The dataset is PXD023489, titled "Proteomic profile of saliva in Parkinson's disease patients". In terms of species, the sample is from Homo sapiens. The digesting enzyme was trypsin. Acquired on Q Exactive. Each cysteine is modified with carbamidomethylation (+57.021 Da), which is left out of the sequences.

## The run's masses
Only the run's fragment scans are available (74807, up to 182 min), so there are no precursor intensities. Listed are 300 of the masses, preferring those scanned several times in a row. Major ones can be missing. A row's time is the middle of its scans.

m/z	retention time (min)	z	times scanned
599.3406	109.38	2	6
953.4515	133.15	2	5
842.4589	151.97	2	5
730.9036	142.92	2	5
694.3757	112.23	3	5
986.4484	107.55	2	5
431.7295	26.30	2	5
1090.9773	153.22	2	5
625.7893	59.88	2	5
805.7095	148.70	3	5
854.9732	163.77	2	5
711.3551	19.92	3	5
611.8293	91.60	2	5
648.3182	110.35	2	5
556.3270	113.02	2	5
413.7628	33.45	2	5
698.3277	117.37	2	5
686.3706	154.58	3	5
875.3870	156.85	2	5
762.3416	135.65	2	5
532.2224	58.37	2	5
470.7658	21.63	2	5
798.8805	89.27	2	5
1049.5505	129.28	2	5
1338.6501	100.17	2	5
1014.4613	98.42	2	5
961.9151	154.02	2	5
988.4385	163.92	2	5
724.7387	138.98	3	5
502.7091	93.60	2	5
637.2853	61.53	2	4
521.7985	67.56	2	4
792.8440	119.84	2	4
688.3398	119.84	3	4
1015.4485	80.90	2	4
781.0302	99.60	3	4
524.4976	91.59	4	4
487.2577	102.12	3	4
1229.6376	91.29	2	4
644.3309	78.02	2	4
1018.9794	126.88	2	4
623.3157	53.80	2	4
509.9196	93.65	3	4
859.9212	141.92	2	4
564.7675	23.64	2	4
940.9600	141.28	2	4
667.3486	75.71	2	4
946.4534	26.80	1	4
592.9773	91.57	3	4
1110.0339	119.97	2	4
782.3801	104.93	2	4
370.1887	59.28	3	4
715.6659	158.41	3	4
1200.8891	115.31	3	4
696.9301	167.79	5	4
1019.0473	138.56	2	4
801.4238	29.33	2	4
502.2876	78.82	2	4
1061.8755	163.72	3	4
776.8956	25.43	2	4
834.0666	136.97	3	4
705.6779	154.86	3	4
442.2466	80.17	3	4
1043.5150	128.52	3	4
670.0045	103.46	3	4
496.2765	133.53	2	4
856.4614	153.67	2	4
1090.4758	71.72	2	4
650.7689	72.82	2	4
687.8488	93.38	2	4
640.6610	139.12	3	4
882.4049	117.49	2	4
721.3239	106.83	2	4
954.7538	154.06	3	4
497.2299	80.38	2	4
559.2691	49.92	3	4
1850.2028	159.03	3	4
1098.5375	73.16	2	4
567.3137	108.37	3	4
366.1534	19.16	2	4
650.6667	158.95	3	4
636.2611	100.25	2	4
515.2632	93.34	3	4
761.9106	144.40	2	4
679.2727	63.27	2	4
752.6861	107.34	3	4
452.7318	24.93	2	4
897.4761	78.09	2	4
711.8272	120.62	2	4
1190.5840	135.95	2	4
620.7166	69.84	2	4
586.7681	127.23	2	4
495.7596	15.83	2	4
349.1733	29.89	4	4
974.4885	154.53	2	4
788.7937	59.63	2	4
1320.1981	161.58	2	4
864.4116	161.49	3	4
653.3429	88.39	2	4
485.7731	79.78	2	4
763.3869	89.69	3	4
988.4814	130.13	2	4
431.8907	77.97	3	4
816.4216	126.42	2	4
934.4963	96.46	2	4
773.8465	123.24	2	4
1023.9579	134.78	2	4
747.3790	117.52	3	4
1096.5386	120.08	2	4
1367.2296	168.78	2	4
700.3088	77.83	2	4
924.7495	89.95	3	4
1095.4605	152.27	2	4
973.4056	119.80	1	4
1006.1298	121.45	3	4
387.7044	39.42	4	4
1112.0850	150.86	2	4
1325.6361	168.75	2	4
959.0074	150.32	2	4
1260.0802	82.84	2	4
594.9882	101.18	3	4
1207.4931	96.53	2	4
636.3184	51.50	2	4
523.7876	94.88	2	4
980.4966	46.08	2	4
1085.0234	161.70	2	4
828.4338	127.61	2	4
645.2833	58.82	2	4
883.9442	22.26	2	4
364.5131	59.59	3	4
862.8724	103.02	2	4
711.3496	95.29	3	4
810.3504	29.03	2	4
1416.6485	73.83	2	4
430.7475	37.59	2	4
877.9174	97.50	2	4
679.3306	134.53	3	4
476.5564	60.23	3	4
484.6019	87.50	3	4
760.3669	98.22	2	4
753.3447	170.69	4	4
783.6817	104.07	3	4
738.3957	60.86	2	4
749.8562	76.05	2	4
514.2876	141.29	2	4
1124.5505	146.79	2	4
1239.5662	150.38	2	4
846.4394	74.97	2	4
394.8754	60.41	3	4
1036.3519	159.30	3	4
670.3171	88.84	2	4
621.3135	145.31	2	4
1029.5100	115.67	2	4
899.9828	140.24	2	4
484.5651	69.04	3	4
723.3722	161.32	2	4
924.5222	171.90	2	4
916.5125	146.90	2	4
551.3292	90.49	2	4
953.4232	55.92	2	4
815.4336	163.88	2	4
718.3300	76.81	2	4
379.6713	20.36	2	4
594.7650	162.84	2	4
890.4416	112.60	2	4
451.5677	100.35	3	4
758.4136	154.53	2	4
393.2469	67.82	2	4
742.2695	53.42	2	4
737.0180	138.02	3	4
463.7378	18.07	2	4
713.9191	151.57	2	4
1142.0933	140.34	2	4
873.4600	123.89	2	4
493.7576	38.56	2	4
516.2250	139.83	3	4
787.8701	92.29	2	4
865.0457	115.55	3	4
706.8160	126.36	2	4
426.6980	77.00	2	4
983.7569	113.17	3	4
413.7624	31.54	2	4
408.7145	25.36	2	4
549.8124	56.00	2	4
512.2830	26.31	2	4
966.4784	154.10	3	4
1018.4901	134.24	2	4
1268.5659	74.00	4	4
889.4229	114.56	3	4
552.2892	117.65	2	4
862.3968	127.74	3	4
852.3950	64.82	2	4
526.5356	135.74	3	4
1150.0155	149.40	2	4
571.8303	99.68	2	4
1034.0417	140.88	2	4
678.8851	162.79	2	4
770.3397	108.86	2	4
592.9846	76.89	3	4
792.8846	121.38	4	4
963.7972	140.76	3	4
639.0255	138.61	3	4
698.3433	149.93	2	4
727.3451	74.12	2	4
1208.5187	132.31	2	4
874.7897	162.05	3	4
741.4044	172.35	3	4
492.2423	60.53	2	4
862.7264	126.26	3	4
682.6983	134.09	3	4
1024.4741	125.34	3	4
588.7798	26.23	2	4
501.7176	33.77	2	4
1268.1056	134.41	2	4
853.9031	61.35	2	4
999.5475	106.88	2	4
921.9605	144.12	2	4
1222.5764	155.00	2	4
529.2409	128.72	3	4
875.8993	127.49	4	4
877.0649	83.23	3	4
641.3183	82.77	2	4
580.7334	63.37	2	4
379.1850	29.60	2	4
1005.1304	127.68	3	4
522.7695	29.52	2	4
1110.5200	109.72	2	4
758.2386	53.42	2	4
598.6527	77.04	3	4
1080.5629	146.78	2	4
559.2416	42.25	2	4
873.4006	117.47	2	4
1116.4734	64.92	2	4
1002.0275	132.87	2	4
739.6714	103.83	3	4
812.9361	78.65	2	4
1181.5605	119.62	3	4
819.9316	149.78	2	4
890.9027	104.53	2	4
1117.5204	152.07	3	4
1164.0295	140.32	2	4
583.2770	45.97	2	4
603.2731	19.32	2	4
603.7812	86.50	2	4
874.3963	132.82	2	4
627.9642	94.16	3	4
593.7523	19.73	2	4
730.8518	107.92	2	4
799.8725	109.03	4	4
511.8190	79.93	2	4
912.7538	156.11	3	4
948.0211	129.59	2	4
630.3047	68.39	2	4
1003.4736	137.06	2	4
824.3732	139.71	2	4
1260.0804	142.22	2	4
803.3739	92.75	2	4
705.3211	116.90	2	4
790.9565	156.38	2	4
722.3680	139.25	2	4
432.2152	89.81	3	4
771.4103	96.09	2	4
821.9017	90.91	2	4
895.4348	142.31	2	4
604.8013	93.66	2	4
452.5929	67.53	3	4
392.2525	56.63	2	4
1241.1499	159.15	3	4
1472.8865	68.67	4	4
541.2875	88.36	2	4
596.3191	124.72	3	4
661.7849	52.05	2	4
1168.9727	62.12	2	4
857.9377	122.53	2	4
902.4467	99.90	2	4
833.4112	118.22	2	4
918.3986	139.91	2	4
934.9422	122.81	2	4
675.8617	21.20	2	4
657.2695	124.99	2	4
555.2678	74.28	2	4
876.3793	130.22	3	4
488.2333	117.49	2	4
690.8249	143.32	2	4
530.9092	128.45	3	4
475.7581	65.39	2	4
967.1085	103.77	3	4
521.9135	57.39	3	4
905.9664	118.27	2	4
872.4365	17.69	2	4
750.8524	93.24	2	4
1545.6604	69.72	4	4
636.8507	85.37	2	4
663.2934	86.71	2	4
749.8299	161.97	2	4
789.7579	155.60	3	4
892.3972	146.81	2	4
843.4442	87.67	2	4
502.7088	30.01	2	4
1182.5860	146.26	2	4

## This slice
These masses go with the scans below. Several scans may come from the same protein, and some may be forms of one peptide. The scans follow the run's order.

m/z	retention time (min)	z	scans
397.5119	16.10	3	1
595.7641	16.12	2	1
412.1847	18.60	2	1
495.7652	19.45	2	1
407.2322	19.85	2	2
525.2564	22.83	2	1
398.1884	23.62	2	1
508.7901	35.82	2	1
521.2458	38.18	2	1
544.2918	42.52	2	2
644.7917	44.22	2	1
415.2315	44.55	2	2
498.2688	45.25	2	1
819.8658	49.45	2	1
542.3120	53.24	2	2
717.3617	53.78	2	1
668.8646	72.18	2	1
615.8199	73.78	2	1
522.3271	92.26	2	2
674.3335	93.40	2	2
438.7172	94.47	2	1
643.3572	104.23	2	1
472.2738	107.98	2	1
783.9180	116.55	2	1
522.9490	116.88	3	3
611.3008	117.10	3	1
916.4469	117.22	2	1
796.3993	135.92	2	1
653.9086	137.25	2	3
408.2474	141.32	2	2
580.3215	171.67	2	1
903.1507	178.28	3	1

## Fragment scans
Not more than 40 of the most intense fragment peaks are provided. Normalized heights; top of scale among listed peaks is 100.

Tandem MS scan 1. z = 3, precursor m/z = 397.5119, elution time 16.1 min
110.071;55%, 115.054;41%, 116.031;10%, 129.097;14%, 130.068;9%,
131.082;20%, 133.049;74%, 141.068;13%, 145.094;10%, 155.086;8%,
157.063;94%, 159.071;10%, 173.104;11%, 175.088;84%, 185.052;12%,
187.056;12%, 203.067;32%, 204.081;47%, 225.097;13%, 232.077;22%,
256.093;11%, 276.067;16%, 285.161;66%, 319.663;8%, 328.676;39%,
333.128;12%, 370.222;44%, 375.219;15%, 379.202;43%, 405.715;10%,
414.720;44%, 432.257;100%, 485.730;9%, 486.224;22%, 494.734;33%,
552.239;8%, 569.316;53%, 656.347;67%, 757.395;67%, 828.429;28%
Fragment ions:
432.257 → y4
569.316 → y5 +H
285.161 → y5(2+)
656.347 → y6 +S
328.676 → y6(2+)
757.395 → y7 +T
379.202 → y7(2+)
828.429 → y8 +A
414.720 → y8(2+)
494.734 → y9(2+) +C
203.067 → b2 +SD
405.715 → y8-18(2+)
485.730 → y9-18(2+)
486.224 → y9-17(2+)
204.081 → int. CA-28
225.097 → int. SH
232.077 → int. CA
276.067 → int. DC
110.071 → Imm-H
Assignment: SDCATSHGSLR
Probability: 99%

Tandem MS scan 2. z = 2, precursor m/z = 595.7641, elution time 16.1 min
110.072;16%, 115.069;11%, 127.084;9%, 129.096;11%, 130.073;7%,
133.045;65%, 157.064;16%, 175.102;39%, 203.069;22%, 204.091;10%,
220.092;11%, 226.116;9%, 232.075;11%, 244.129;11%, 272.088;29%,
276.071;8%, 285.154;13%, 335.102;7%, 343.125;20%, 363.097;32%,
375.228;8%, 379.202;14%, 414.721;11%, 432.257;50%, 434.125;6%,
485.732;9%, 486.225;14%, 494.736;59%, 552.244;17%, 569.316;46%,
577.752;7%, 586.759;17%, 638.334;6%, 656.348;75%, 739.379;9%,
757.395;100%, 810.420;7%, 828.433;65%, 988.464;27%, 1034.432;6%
The same neutral mass as scan 1, in a different charge state and at about the same time. The peaks in common include scan 1's y4, y5, y6, y7, y7(2+), y8, y8(2+) and y9(2+).
Fragment ions:
432.257 → y4
569.316 → y5 +H
656.348 → y6 +S
757.395 → y7 +T
379.202 → y7(2+)
828.433 → y8 +A
414.721 → y8(2+)
988.464 → y9 +C
494.736 → y9(2+)
552.244 → y10(2+) +D
203.069 → b2 +SD
363.097 → b3 +C
638.334 → y6-18
739.379 → y7-18
810.420 → y8-18
485.732 → y9-18(2+)
486.225 → y9-17(2+)
335.102 → a3
586.759 → precursor-18(2+)
232.075 → int. CA
110.072 → Imm-H
133.045 → Imm-C(cam)
Assignment: SDCATSHGSLR
Probability: 99%

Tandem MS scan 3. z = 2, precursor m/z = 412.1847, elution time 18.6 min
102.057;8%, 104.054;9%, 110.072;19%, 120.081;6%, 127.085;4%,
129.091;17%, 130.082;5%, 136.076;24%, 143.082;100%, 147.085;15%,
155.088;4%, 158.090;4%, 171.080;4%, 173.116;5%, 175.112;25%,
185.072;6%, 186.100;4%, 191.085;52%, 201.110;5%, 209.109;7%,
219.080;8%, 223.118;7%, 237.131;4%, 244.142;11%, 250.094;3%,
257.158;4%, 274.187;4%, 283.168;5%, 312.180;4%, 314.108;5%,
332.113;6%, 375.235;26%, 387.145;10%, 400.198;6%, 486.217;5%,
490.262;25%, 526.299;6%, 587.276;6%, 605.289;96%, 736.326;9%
Fragment ions:
274.187 → y2 +VR
375.235 → y3 +T
490.262 → y4 +D
605.289 → y5 +D
736.326 → y6 +M
219.080 → b2 +SM
158.090 → y1-17
257.158 → y2-17
587.276 → y5-18
191.085 → a2
104.054 → Imm-M
Assignment: SMDDTVR
Probability: 99%

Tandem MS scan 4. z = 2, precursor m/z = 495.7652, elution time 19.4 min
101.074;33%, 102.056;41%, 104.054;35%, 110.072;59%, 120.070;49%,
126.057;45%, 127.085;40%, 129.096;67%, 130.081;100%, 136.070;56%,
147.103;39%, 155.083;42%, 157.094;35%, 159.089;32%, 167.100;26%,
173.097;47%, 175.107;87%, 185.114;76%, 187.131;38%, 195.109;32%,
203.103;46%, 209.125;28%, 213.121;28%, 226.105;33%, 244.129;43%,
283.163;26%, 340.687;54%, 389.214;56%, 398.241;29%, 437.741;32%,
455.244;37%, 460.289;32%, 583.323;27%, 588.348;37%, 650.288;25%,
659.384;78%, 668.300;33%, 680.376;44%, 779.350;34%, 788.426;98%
Fragment ions:
460.289 → y4
588.348 → y5 +Q
659.384 → y6 +A
788.426 → y7 +E
203.103 → b2 +TT
175.107 → a2
102.056 → Imm-E
Assignment: TTEAQATIR
Probability: 99%

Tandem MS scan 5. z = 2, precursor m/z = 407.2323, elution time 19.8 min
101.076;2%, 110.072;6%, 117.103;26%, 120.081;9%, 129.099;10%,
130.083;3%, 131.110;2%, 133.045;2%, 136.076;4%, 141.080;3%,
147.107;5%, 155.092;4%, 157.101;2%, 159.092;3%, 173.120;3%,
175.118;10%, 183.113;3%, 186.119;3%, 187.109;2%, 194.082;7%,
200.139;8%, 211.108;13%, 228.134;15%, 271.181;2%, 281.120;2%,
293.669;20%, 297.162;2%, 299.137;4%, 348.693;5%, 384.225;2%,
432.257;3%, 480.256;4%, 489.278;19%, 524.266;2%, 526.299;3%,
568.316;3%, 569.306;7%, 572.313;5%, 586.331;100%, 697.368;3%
Fragment ions:
175.118 → y1 +R
432.257 → y4 +GSL
489.278 → y5 +G
586.331 → y6 +P
293.669 → y6(2+)
228.134 → b2 +VQ
568.316 → y6-18
569.306 → y6-17
697.368 → y7-17
348.693 → y7-18(2+)
211.108 → b2-17
200.139 → a2
299.137 → int. PGGS
Assignment: VQPGGSLR
Probability: 98%

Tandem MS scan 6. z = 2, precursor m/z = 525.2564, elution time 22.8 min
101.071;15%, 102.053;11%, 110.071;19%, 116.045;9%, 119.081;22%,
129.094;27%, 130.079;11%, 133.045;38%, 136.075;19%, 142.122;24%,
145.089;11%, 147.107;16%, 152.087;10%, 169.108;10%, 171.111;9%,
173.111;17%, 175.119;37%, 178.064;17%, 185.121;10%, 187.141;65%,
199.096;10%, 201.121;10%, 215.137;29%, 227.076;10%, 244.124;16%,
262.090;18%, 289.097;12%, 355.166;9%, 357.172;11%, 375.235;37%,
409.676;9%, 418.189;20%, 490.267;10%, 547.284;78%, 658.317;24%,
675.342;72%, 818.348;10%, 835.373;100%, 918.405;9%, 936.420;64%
Fragment ions:
175.119 → y1 +R
375.235 → y3 +SL
490.267 → y4 +D
547.284 → y5 +G
675.342 → y6 +Q
835.373 → y7 +C
418.189 → y7(2+)
936.420 → y8 +T
215.137 → b2 +IT
658.317 → y6-17
818.348 → y7-17
409.676 → y7-17(2+)
918.405 → y8-18
289.097 → int. CQ
101.071 → Imm-Q
133.045 → Imm-C(cam)
Assignment: ITCQGDSLR
Probability: 99%

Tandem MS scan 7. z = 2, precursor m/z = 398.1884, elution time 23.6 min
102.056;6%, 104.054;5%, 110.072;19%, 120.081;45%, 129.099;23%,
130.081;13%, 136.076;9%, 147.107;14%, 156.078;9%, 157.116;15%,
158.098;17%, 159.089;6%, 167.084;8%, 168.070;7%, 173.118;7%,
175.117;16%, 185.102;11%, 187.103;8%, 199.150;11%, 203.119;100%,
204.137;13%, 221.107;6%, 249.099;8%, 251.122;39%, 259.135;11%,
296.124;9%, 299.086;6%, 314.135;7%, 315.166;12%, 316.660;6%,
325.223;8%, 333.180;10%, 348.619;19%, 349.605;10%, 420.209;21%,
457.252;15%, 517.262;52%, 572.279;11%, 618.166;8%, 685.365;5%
Fragment ions:
204.137 → y2 +GK
333.180 → y3 +E
420.209 → y4 +S
517.262 → y5 +P
259.135 → y5(2+)
315.166 → y3-18
251.122 → a2
296.124 → int. PSE-18
314.135 → int. PSE
102.056 → Imm-E
104.054 → Imm-M
120.081 → Imm-F
Assignment: FMPSEGK
Probability: 95%

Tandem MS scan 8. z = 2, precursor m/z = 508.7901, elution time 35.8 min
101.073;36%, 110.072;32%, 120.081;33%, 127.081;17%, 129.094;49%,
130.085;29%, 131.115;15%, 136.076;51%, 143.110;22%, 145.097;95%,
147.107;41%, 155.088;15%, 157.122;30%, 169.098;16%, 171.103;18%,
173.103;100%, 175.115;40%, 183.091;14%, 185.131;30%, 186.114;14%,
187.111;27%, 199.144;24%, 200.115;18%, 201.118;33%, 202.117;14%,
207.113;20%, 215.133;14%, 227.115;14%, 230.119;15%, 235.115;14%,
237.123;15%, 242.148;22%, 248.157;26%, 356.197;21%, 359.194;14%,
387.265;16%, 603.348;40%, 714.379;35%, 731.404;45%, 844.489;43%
Fragment ions:
248.157 → y2 +TK
603.348 → y5 +NLQ
731.404 → y6 +Q
844.489 → y7 +L
130.085 → y1-17
359.194 → y3-17
714.379 → y6-17
145.097 → a2
Assignment: TALQNLQTK
Probability: 99%

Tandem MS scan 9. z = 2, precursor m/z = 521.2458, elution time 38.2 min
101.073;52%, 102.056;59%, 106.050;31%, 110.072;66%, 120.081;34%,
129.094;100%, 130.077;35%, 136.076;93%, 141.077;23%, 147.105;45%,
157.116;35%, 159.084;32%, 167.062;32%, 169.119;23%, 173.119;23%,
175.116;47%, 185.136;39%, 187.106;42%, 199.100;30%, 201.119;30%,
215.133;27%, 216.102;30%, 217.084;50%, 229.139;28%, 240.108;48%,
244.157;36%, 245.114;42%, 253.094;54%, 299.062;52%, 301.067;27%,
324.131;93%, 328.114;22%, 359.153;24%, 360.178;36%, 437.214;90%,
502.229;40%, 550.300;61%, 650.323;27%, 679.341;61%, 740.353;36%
Fragment ions:
106.050 → y1 +S
253.094 → b2 +DH
324.131 → b3 +A
437.214 → b4 +L
550.300 → b5 +L
679.341 → b6 +E
217.084 → y2-17
102.056 → Imm-E
110.072 → Imm-H
Assignment: DHALLEEQS
Probability: 99%

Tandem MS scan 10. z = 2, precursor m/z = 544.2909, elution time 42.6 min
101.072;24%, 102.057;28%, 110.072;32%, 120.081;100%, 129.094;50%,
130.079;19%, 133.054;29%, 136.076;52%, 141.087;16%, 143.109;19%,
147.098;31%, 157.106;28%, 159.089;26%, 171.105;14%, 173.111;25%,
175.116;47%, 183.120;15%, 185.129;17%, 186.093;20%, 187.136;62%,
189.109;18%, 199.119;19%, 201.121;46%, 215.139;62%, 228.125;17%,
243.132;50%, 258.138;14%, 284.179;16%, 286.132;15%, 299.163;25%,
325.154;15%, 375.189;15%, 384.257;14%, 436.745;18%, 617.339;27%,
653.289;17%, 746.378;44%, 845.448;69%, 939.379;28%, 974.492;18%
Fragment ions:
175.116 → y1 +R
617.339 → y5
746.378 → y6 +E
845.448 → y7 +V
974.492 → y8 +E
243.132 → b2 +LE
215.139 → a2
101.072 → Imm-Q
Assignment: LEVENQSLR
Probability: 99%

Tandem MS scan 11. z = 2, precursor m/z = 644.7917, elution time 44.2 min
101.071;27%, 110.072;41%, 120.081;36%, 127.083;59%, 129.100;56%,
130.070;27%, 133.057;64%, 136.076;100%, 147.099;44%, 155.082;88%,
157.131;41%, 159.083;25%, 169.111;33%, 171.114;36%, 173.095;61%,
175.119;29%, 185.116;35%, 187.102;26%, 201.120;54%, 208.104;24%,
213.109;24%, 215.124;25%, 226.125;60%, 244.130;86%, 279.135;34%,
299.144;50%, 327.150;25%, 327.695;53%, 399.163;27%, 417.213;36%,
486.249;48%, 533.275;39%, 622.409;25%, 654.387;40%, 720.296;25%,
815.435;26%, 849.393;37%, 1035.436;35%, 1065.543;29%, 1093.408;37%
Fragment ions:
399.163 → y4
720.296 → y7 +AYS
1035.436 → y10 +TDV
155.082 → b2 +GP
110.072 → Imm-H
136.076 → Imm-Y
Assignment: GPVTDVAYSHDGA
Probability: 70%

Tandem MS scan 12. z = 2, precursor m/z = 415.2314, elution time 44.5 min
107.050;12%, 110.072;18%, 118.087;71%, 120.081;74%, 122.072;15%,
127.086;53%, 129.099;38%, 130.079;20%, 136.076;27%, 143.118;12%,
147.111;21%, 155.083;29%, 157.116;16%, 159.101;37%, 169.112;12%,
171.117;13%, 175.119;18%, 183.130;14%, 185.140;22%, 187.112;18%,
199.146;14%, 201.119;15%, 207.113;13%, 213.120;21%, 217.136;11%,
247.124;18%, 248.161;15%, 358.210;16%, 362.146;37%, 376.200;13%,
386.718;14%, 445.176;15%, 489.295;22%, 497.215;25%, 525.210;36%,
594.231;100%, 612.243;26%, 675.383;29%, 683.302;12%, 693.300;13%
Fragment ions:
147.111 → y1 +K
248.161 → y2 +T
489.295 → y4 +IQ
675.383 → y5 +W
386.718 → y6(2+) +P
155.083 → b2 +GP
358.210 → y3-18
127.086 → a2
Assignment: GPWIQTK
Probability: 98%

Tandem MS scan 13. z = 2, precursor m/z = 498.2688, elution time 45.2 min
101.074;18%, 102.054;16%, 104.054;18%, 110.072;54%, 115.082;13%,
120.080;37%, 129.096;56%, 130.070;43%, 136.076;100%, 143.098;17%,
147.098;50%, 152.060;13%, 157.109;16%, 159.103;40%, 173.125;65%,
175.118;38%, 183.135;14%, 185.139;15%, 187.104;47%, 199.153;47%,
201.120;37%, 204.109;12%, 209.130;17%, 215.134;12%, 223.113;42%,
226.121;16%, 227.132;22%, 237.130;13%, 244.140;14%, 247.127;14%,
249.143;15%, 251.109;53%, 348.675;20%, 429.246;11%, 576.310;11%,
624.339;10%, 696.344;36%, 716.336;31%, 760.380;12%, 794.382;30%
Fragment ions:
175.118 → y1 +R
696.344 → y6
348.675 → y6(2+)
187.104 → b2 +SV
157.109 → y1-18
102.054 → Imm-E
110.072 → Imm-H
Assignment: SVLPESAHR
Probability: 35%

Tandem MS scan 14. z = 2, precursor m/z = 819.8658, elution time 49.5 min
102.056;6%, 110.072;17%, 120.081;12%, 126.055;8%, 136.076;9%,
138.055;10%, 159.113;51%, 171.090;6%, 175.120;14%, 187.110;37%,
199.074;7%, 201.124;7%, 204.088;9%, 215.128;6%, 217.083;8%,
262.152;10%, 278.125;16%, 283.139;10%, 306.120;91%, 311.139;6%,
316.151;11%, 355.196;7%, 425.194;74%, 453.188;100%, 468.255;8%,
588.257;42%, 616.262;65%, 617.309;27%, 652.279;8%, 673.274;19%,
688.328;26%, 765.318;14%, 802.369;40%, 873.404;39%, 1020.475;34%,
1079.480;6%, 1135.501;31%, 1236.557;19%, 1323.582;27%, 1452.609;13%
Fragment ions:
175.120 → y1 +R
262.152 → y2 +S
688.328 → y6
802.369 → y7 +N
873.404 → y8 +A
1020.475 → y9 +F
1135.501 → y10 +D
1236.557 → y11 +T
1323.582 → y12 +S
1452.609 → y13 +E
187.110 → b2 +SV
316.151 → b3 +E
159.113 → a2
283.139 → int. NAP
102.056 → Imm-E
120.081 → Imm-F
Assignment: SVESTDFANAPEESR
Probability: 99%

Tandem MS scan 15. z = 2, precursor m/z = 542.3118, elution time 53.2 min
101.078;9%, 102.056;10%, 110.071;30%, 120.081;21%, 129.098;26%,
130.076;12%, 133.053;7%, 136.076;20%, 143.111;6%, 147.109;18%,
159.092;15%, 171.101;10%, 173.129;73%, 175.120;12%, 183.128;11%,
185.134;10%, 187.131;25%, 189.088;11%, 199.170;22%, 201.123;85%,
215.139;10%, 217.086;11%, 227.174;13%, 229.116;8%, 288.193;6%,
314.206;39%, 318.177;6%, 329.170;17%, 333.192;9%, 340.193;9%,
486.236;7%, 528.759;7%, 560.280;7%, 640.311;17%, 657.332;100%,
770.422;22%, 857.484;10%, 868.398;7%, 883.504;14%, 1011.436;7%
Fragment ions:
318.177 → y3 +NGK
560.280 → y5 +NQ
657.332 → y6 +P
329.170 → y6(2+)
770.422 → y7 +L
883.504 → y8 +L
201.123 → b2 +SI
314.206 → b3 +L
640.311 → y6-17
173.129 → a2
227.174 → int. IL
Assignment: SILLPNQNGK
Probability: 99%

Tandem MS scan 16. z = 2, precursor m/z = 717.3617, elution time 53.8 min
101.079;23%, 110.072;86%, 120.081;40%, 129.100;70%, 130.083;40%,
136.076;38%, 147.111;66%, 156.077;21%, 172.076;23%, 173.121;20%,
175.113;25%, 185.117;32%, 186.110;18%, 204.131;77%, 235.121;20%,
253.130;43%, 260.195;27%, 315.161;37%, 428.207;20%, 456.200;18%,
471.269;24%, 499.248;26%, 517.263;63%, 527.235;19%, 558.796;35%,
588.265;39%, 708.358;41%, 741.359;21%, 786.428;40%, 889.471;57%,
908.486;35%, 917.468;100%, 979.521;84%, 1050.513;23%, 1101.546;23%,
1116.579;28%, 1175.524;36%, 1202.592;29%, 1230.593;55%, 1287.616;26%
Fragment ions:
147.111 → y1 +K
204.131 → y2 +G
517.263 → y5 +PSE
315.161 → b3 +LSN
471.269 → b4 +R
786.428 → b7 +PAF
917.468 → b8 +M
1101.546 → b10 +PS
1230.593 → b11 +E
1287.616 → b12 +G
499.248 → y5-18
889.471 → a8
1202.592 → a11
708.358 → precursor-18(2+)
120.081 → Imm-F
Assignment: LSNRPAFMPSEGK
Probability: 75%
Other possibilities: ISNRPAFMPSEGK - 20%
Probable second peptide in the scan: GNFHAVYRDDLK (2+), giving y2 260.195, b4 456.200, b5 527.235, y7 908.486, y8 979.521, y9 1116.579, b10 1175.524

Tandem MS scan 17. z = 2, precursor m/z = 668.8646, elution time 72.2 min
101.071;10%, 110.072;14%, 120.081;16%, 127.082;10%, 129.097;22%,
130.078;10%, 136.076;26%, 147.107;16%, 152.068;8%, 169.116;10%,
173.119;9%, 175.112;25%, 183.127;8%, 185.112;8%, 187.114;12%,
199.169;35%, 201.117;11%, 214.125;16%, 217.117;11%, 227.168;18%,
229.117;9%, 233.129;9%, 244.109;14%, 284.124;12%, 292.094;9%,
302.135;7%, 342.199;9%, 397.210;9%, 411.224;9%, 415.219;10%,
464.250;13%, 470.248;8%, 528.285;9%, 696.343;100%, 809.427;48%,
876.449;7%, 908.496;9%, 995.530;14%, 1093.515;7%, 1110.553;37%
Fragment ions:
470.248 → y4
696.343 → y6 +PE
809.427 → y7 +L
908.496 → y8 +V
995.530 → y9 +S
1110.553 → y10 +D
342.199 → b3 +LLD
411.224 → b4-18
284.124 → int. DSV-18
302.135 → int. DSV
415.219 → int. LDSV
110.072 → Imm-H
Assignment: LLDSVLPESAHR
Probability: 99%

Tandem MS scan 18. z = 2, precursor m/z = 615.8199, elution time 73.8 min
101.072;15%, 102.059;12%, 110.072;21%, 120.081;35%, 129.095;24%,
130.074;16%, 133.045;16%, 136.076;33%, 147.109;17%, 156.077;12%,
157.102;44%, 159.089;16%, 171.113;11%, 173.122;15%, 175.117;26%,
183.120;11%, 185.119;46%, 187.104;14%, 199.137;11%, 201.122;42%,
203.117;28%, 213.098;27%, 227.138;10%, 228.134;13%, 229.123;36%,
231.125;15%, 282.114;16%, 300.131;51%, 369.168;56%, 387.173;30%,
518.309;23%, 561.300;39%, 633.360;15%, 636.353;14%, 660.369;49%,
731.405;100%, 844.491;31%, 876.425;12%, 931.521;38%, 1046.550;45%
Fragment ions:
175.117 → y1 +R
561.300 → y5
660.369 → y6 +V
731.405 → y7 +A
844.491 → y8 +L
931.521 → y9 +S
1046.550 → y10 +D
Assignment: SPDSLAVSLGER
Probability: 99%

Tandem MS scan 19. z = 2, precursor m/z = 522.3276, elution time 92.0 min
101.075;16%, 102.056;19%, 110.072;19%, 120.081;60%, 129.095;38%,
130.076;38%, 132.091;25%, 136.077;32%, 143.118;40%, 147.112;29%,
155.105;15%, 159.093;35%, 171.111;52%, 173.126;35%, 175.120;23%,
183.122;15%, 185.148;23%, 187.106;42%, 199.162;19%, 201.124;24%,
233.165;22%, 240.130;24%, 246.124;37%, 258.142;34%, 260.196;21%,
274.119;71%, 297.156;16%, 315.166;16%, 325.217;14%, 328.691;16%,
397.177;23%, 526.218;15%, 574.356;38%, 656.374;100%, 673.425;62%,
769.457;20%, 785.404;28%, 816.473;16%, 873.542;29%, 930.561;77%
Fragment ions:
147.112 → y1 +K
260.196 → y2 +L
574.356 → y5 +NTV
673.425 → y6 +V
873.542 → y8 +SL
930.561 → y9 +G
171.111 → b2 +LG
258.142 → b3 +S
240.130 → b3-18
143.118 → a2
297.156 → int. VNT-18
315.166 → int. VNT
Assignment: LGSLVNTVLK
Probability: 99%

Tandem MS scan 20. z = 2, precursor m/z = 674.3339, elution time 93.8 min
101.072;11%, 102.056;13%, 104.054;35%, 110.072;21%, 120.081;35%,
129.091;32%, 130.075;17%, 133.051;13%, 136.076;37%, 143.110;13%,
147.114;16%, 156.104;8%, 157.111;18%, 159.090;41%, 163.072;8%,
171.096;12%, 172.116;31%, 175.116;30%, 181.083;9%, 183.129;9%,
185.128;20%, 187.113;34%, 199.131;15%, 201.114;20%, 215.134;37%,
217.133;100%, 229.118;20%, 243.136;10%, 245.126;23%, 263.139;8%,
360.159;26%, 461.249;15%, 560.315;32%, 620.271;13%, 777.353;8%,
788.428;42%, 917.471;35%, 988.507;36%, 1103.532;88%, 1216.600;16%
Fragment ions:
461.249 → y4
560.315 → y5 +V
788.428 → y7 +DI
917.471 → y8 +E
988.507 → y9 +A
1103.532 → y10 +D
360.159 → b3 +MLD
157.111 → y1-18
229.118 → int. LD
102.056 → Imm-E
104.054 → Imm-M
Assignment: MLDAEDIVNTAR
Probability: 99%

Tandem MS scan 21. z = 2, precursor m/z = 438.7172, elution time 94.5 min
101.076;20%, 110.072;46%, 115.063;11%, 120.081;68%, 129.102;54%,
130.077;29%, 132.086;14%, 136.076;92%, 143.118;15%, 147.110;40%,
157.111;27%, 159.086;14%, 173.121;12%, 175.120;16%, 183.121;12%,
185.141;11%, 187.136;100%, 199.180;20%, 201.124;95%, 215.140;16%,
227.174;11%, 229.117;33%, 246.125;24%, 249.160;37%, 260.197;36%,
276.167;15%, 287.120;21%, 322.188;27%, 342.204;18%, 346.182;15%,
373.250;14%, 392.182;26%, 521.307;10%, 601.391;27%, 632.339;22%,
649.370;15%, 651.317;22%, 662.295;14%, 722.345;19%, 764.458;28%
Fragment ions: none made
Assignment: no reliable match

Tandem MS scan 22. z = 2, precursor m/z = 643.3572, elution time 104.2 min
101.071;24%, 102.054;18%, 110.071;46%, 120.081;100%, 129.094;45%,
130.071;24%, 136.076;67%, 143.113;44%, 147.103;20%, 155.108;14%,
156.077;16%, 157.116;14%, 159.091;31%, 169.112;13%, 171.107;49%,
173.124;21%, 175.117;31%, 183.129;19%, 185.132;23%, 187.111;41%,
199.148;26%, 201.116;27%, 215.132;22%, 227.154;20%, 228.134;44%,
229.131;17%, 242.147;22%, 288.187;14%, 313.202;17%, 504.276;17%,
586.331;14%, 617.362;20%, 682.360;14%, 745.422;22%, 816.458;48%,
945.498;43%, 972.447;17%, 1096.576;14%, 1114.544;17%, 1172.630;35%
Fragment ions:
175.117 → y1 +R
504.276 → y4 +SEL
617.362 → y5 +L
745.422 → y6 +Q
816.458 → y7 +A
945.498 → y8 +E
1172.630 → y11 +GGL
228.134 → b3 +IGG
101.071 → Imm-Q
102.054 → Imm-E
Assignment: IGGLEAQLSELR
Probability: 99%

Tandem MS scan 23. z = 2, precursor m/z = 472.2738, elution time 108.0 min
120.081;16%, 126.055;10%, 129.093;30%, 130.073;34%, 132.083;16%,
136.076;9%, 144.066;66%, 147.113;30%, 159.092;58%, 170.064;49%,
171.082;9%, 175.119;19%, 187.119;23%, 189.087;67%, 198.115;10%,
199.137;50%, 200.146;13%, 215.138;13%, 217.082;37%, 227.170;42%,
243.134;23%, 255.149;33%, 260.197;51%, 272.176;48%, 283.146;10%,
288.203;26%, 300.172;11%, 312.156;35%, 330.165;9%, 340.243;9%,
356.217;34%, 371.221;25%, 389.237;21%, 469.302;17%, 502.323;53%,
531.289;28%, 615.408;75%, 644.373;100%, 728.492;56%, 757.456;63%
Fragment ions:
175.119 → y1 +R
288.203 → y2 +I
531.289 → y4 +NE
644.373 → y5 +L
757.456 → y6 +L
300.172 → b2 +WL
272.176 → a2
159.092 → Imm-W
Assignment: WLLNEIR
Probability: 99%

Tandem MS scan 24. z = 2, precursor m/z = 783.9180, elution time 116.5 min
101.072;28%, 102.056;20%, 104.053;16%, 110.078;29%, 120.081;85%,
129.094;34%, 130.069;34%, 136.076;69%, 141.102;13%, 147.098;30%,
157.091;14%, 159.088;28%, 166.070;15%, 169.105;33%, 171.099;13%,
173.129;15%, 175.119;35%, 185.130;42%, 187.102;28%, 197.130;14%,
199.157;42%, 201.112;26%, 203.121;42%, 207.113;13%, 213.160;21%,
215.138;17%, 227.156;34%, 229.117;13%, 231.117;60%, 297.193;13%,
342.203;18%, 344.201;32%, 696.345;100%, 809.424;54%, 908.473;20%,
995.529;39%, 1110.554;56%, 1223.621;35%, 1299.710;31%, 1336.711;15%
Compared with scan 17, the neutral mass is about 230.11 Da heavier. Recurring here: scan 17's y6, y7, y9 and y10.
Fragment ions:
175.119 → y1 +R
696.345 → y6
809.424 → y7 +L
995.529 → y9 +SV
1110.554 → y10 +D
1336.711 → y12 +LL
231.117 → b2 +MV
344.201 → b3 +L
203.121 → a2
342.203 → int. LLD
102.056 → Imm-E
104.053 → Imm-M
Assignment: MVLLDSVLPESAHR
Probability: 99%

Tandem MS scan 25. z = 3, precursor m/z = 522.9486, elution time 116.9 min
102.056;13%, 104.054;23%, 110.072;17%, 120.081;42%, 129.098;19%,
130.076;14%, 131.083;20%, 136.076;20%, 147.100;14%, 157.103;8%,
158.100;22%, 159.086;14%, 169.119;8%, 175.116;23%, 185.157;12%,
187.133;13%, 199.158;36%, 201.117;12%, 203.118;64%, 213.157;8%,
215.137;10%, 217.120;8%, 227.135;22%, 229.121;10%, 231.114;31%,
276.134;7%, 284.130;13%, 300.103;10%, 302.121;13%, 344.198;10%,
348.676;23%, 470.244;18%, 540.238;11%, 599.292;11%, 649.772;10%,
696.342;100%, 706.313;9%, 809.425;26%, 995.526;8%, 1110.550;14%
Same neutral mass as scan 24, at another charge and at about the same time. Shared peaks include scan 24's b2, b3, y1, y6, y7, y9 and y10.
Fragment ions:
175.116 → y1 +R
470.244 → y4 +SAH
599.292 → y5 +E
696.342 → y6 +P
348.676 → y6(2+)
809.425 → y7 +L
995.526 → y9 +SV
1110.550 → y10 +D
231.114 → b2 +MV
344.198 → b3 +L
203.118 → a2
213.157 → int. VL
102.056 → Imm-E
104.054 → Imm-M
110.072 → Imm-H
Assignment: MVLLDSVLPESAHR
Probability: 99%

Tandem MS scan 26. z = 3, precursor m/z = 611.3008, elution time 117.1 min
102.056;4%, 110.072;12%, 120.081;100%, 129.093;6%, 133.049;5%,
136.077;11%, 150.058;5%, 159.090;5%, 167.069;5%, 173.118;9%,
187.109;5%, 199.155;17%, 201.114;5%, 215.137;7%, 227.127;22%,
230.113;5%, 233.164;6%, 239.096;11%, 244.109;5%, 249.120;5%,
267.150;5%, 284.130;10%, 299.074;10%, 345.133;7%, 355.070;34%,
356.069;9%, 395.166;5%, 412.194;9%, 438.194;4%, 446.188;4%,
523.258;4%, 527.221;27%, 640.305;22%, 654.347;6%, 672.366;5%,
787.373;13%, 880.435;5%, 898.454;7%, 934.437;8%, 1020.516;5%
Fragment ions:
412.194 → y4
527.221 → y5 +D
640.305 → y6 +I
787.373 → y7 +F
934.437 → y8 +F
898.454 → b8
395.166 → y4-17
654.347 → b6-18
880.435 → b8-18
230.113 → int. TQ
446.188 → int. TQDT
523.258 → int. FFID
102.056 → Imm-E
110.072 → Imm-H
120.081 → Imm-F
Assignment: ILTQDTPEFFIDQGHA
Probability: 90%

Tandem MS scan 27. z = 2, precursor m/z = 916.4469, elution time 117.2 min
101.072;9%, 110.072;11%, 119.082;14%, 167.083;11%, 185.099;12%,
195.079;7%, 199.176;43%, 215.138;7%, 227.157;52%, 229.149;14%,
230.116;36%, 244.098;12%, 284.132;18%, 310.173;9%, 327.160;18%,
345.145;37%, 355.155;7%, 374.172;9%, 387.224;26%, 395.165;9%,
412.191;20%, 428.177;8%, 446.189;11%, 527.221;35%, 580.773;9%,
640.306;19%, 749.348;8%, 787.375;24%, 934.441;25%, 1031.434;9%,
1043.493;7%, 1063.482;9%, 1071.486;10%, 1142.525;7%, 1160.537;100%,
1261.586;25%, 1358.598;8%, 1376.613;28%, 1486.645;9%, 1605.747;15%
The same neutral mass as scan 26, at another charge and at about the same time. Shared peaks include scan 26's y4, y5, y6, y7 and y8.
Fragment ions:
412.191 → y4
527.221 → y5 +D
640.306 → y6 +I
787.375 → y7 +F
934.441 → y8 +F
1063.482 → y9 +E
1160.537 → y10 +P
580.773 → y10(2+)
1261.586 → y11 +T
1376.613 → y12 +D
395.165 → y4-17
1142.525 → y10-18
1358.598 → y12-18
215.138 → int. LT
374.172 → int. PEF
446.189 → int. TQDT
749.348 → int. PEFFID
101.072 → Imm-Q
110.072 → Imm-H
Assignment: ILTQDTPEFFIDQGHA
Probability: 99%

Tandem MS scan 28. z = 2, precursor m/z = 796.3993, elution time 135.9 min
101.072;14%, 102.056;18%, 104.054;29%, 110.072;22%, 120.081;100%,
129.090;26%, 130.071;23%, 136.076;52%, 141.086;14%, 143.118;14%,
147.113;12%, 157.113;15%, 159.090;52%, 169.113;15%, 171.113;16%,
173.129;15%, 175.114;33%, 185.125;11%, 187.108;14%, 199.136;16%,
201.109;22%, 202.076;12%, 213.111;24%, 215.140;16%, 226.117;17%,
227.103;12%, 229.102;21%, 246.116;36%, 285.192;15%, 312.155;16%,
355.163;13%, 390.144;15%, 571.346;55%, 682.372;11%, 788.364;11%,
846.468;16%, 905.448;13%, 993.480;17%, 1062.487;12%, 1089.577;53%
Fragment ions:
147.113 → y1 +K
571.346 → y5
846.468 → y7 +FQ
1089.577 → y9 +GW
390.144 → b4
682.372 → y6-17
312.155 → int. PDV
101.072 → Imm-Q
104.054 → Imm-M
120.081 → Imm-F
159.090 → Imm-W
Assignment: MNSGIGWFQPDVLK
Probability: 75%

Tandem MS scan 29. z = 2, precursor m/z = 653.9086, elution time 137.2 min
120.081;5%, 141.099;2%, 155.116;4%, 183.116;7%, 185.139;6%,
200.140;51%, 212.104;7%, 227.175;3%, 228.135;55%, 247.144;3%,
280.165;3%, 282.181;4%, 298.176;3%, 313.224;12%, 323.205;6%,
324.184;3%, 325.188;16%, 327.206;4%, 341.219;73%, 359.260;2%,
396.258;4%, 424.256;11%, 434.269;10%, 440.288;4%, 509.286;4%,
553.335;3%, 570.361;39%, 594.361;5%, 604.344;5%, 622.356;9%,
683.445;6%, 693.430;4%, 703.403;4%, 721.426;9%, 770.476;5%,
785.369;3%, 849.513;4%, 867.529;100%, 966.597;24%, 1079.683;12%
Fragment ions:
570.361 → y5
683.445 → y6 +L
770.476 → y7 +S
867.529 → y8 +P
434.269 → y8(2+)
966.597 → y9 +V
1079.683 → y10 +L
228.135 → b2 +NL
341.219 → b3 +L
440.288 → b4 +V
553.335 → y5-17
849.513 → y8-18
323.205 → b3-18
200.140 → a2
313.224 → a3
212.104 → int. PN
227.175 → int. LL
280.165 → int. PSL-18
298.176 → int. PSL
325.188 → int. LPN
424.256 → int. PNLV
622.356 → int. PSLPNL
Assignment: NLLVPSLPNLVK
Probability: 99%

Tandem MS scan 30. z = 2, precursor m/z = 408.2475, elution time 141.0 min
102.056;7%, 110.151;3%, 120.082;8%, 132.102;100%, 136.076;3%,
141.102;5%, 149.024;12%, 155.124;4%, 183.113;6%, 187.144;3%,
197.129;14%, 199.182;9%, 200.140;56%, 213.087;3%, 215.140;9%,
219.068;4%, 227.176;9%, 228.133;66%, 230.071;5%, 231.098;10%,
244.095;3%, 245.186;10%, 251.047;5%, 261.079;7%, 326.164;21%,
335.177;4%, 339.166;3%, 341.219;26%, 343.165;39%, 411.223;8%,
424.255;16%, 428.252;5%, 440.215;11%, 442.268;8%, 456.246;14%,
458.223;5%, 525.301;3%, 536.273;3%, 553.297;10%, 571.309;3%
Fragment ions:
132.102 → y1 +I
245.186 → y2 +I
228.133 → b2 +NI
341.219 → b3 +I
442.268 → b4 +T
571.309 → b5 +E
227.176 → y2-18
424.255 → b4-18
553.297 → b5-18
200.140 → a2
187.144 → int. IT-28
197.129 → int. IT-18
213.087 → int. TE-18
215.140 → int. IT
231.098 → int. TE
102.056 → Imm-E
Assignment: NIITEII
Probability: 95%

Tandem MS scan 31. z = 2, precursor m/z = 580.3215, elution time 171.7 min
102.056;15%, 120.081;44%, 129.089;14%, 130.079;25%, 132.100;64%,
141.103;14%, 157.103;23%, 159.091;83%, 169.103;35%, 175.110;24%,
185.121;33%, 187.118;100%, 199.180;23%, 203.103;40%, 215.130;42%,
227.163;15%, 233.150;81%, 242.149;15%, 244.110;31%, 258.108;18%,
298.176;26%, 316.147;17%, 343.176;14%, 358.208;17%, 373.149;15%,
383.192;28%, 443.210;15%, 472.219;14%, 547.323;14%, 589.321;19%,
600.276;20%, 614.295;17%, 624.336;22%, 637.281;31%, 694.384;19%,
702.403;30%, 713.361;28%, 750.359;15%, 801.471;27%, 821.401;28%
Fragment ions:
132.100 → y1 +I
233.150 → y2 +T
343.176 → b3 +VGW
472.219 → b4 +E
600.276 → b5 +Q
713.361 → b6 +L
373.149 → int. GWE
102.056 → Imm-E
159.091 → Imm-W
Assignment: VGWEQLLTTI
Probability: 99%

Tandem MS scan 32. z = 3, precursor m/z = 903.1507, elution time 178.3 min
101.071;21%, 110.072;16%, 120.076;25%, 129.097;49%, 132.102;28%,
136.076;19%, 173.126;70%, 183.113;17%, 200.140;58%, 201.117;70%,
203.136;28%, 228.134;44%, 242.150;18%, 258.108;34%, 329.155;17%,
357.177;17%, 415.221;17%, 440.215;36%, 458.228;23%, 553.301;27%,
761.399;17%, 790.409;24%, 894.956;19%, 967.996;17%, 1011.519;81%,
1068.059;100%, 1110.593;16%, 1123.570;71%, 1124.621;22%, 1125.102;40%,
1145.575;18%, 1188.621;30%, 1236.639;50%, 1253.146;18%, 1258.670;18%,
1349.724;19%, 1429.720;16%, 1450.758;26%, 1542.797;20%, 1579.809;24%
Fragment ions:
132.102 → y1 +L
203.136 → y2 +A
415.221 → b4
1145.575 → b10
1258.670 → b11 +L
1011.519 → b17(2+)
1068.059 → b18(2+) +L
1124.621 → b19(2+) +I
1188.621 → b20(2+) +Q
1253.146 → b21(2+) +E
183.113 → b2-18
173.126 → a2
440.215 → int. PNLD
553.301 → int. PNLDL
101.071 → Imm-Q
110.072 → Imm-H
136.076 → Imm-Y
Assignment: SIVDYKPNLDLLEQQHQLIQEAL
Probability: 90%

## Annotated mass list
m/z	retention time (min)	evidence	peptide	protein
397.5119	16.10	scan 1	SDCATSHGSLR	BPIFB1
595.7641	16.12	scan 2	SDCATSHGSLR	BPIFB1
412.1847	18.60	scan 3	SMDDTVR	WDR1
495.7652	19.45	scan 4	TTEAQATIR	BPIFB1
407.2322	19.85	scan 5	VQPGGSLR	IGHV3-74 (or a close relative)
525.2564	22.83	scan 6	ITCQGDSLR	IGLV3-19
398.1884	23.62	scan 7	FMPSEGK	ACTN4 (or a close relative)
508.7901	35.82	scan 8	TALQNLQTK	VCL
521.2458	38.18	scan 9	DHALLEEQS	ACTN4
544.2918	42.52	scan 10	LEVENQSLR	EEF1D
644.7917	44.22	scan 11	GPVTDVAYSHDGA (uncertain)	WDR1, if the peptide is right
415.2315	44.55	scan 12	GPWIQTK	ACTN4 (or a close relative)
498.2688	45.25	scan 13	SVLPESAHR (only a guess)	BPIFB1, if the peptide is right
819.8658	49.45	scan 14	SVESTDFANAPEESR	SERPINB4
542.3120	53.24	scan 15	SILLPNQNGK	BPIFB1
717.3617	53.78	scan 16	LSNRPAFMPSEGK (I or L uncertain)	ACTN4 (or a close relative)
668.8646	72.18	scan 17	LLDSVLPESAHR	BPIFB1
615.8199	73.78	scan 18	SPDSLAVSLGER	IGKV4-1
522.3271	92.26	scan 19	LGSLVNTVLK	BPIFB1
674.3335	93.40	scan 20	MLDAEDIVNTAR	ACTN4
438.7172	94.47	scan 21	not assigned	-
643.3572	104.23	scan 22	IGGLEAQLSELR	KRT15 (or a close relative)
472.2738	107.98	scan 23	WLLNEIR	ACTN4 (or a close relative)
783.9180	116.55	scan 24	MVLLDSVLPESAHR	BPIFB1
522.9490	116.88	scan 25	MVLLDSVLPESAHR	BPIFB1
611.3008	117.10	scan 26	ILTQDTPEFFIDQGHA	BPIFB1
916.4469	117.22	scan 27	ILTQDTPEFFIDQGHA	BPIFB1
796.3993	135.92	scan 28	MNSGIGWFQPDVLK (uncertain)	BPIFB1, if the peptide is right
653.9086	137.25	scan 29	NLLVPSLPNLVK	BPIFB1
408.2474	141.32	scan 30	NIITEII	BPIFB1
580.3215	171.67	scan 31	VGWEQLLTTI	ACTN4 (or a close relative)
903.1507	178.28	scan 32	SIVDYKPNLDLLEQQHQLIQEAL	ACTN4

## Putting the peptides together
- Scans 1, 2, 4, 15, 17, 19, 24, 25, 26, 27, 29 and 30: 9 peptides of BPI fold-containing family B member 1 (BPIFB1, Q8TDL5). These scans cover residues 73-82, 134-142, 156-166, 186-197, 303-316, 340-355, 424-430 and 432-441 of its 484 residues. Scans 13 and 28 may belong here too.
- Scans 7, 9, 12, 16, 20, 23, 31 and 32: 8 peptides of Alpha-actinin-4 (ACTN4, O43707). These scans cover residues 240-251, 366-378, 400-406, 634-642, 662-668, 696-718 and 734-743 of its 911 residues. 5 of the peptides could also come from a close relative.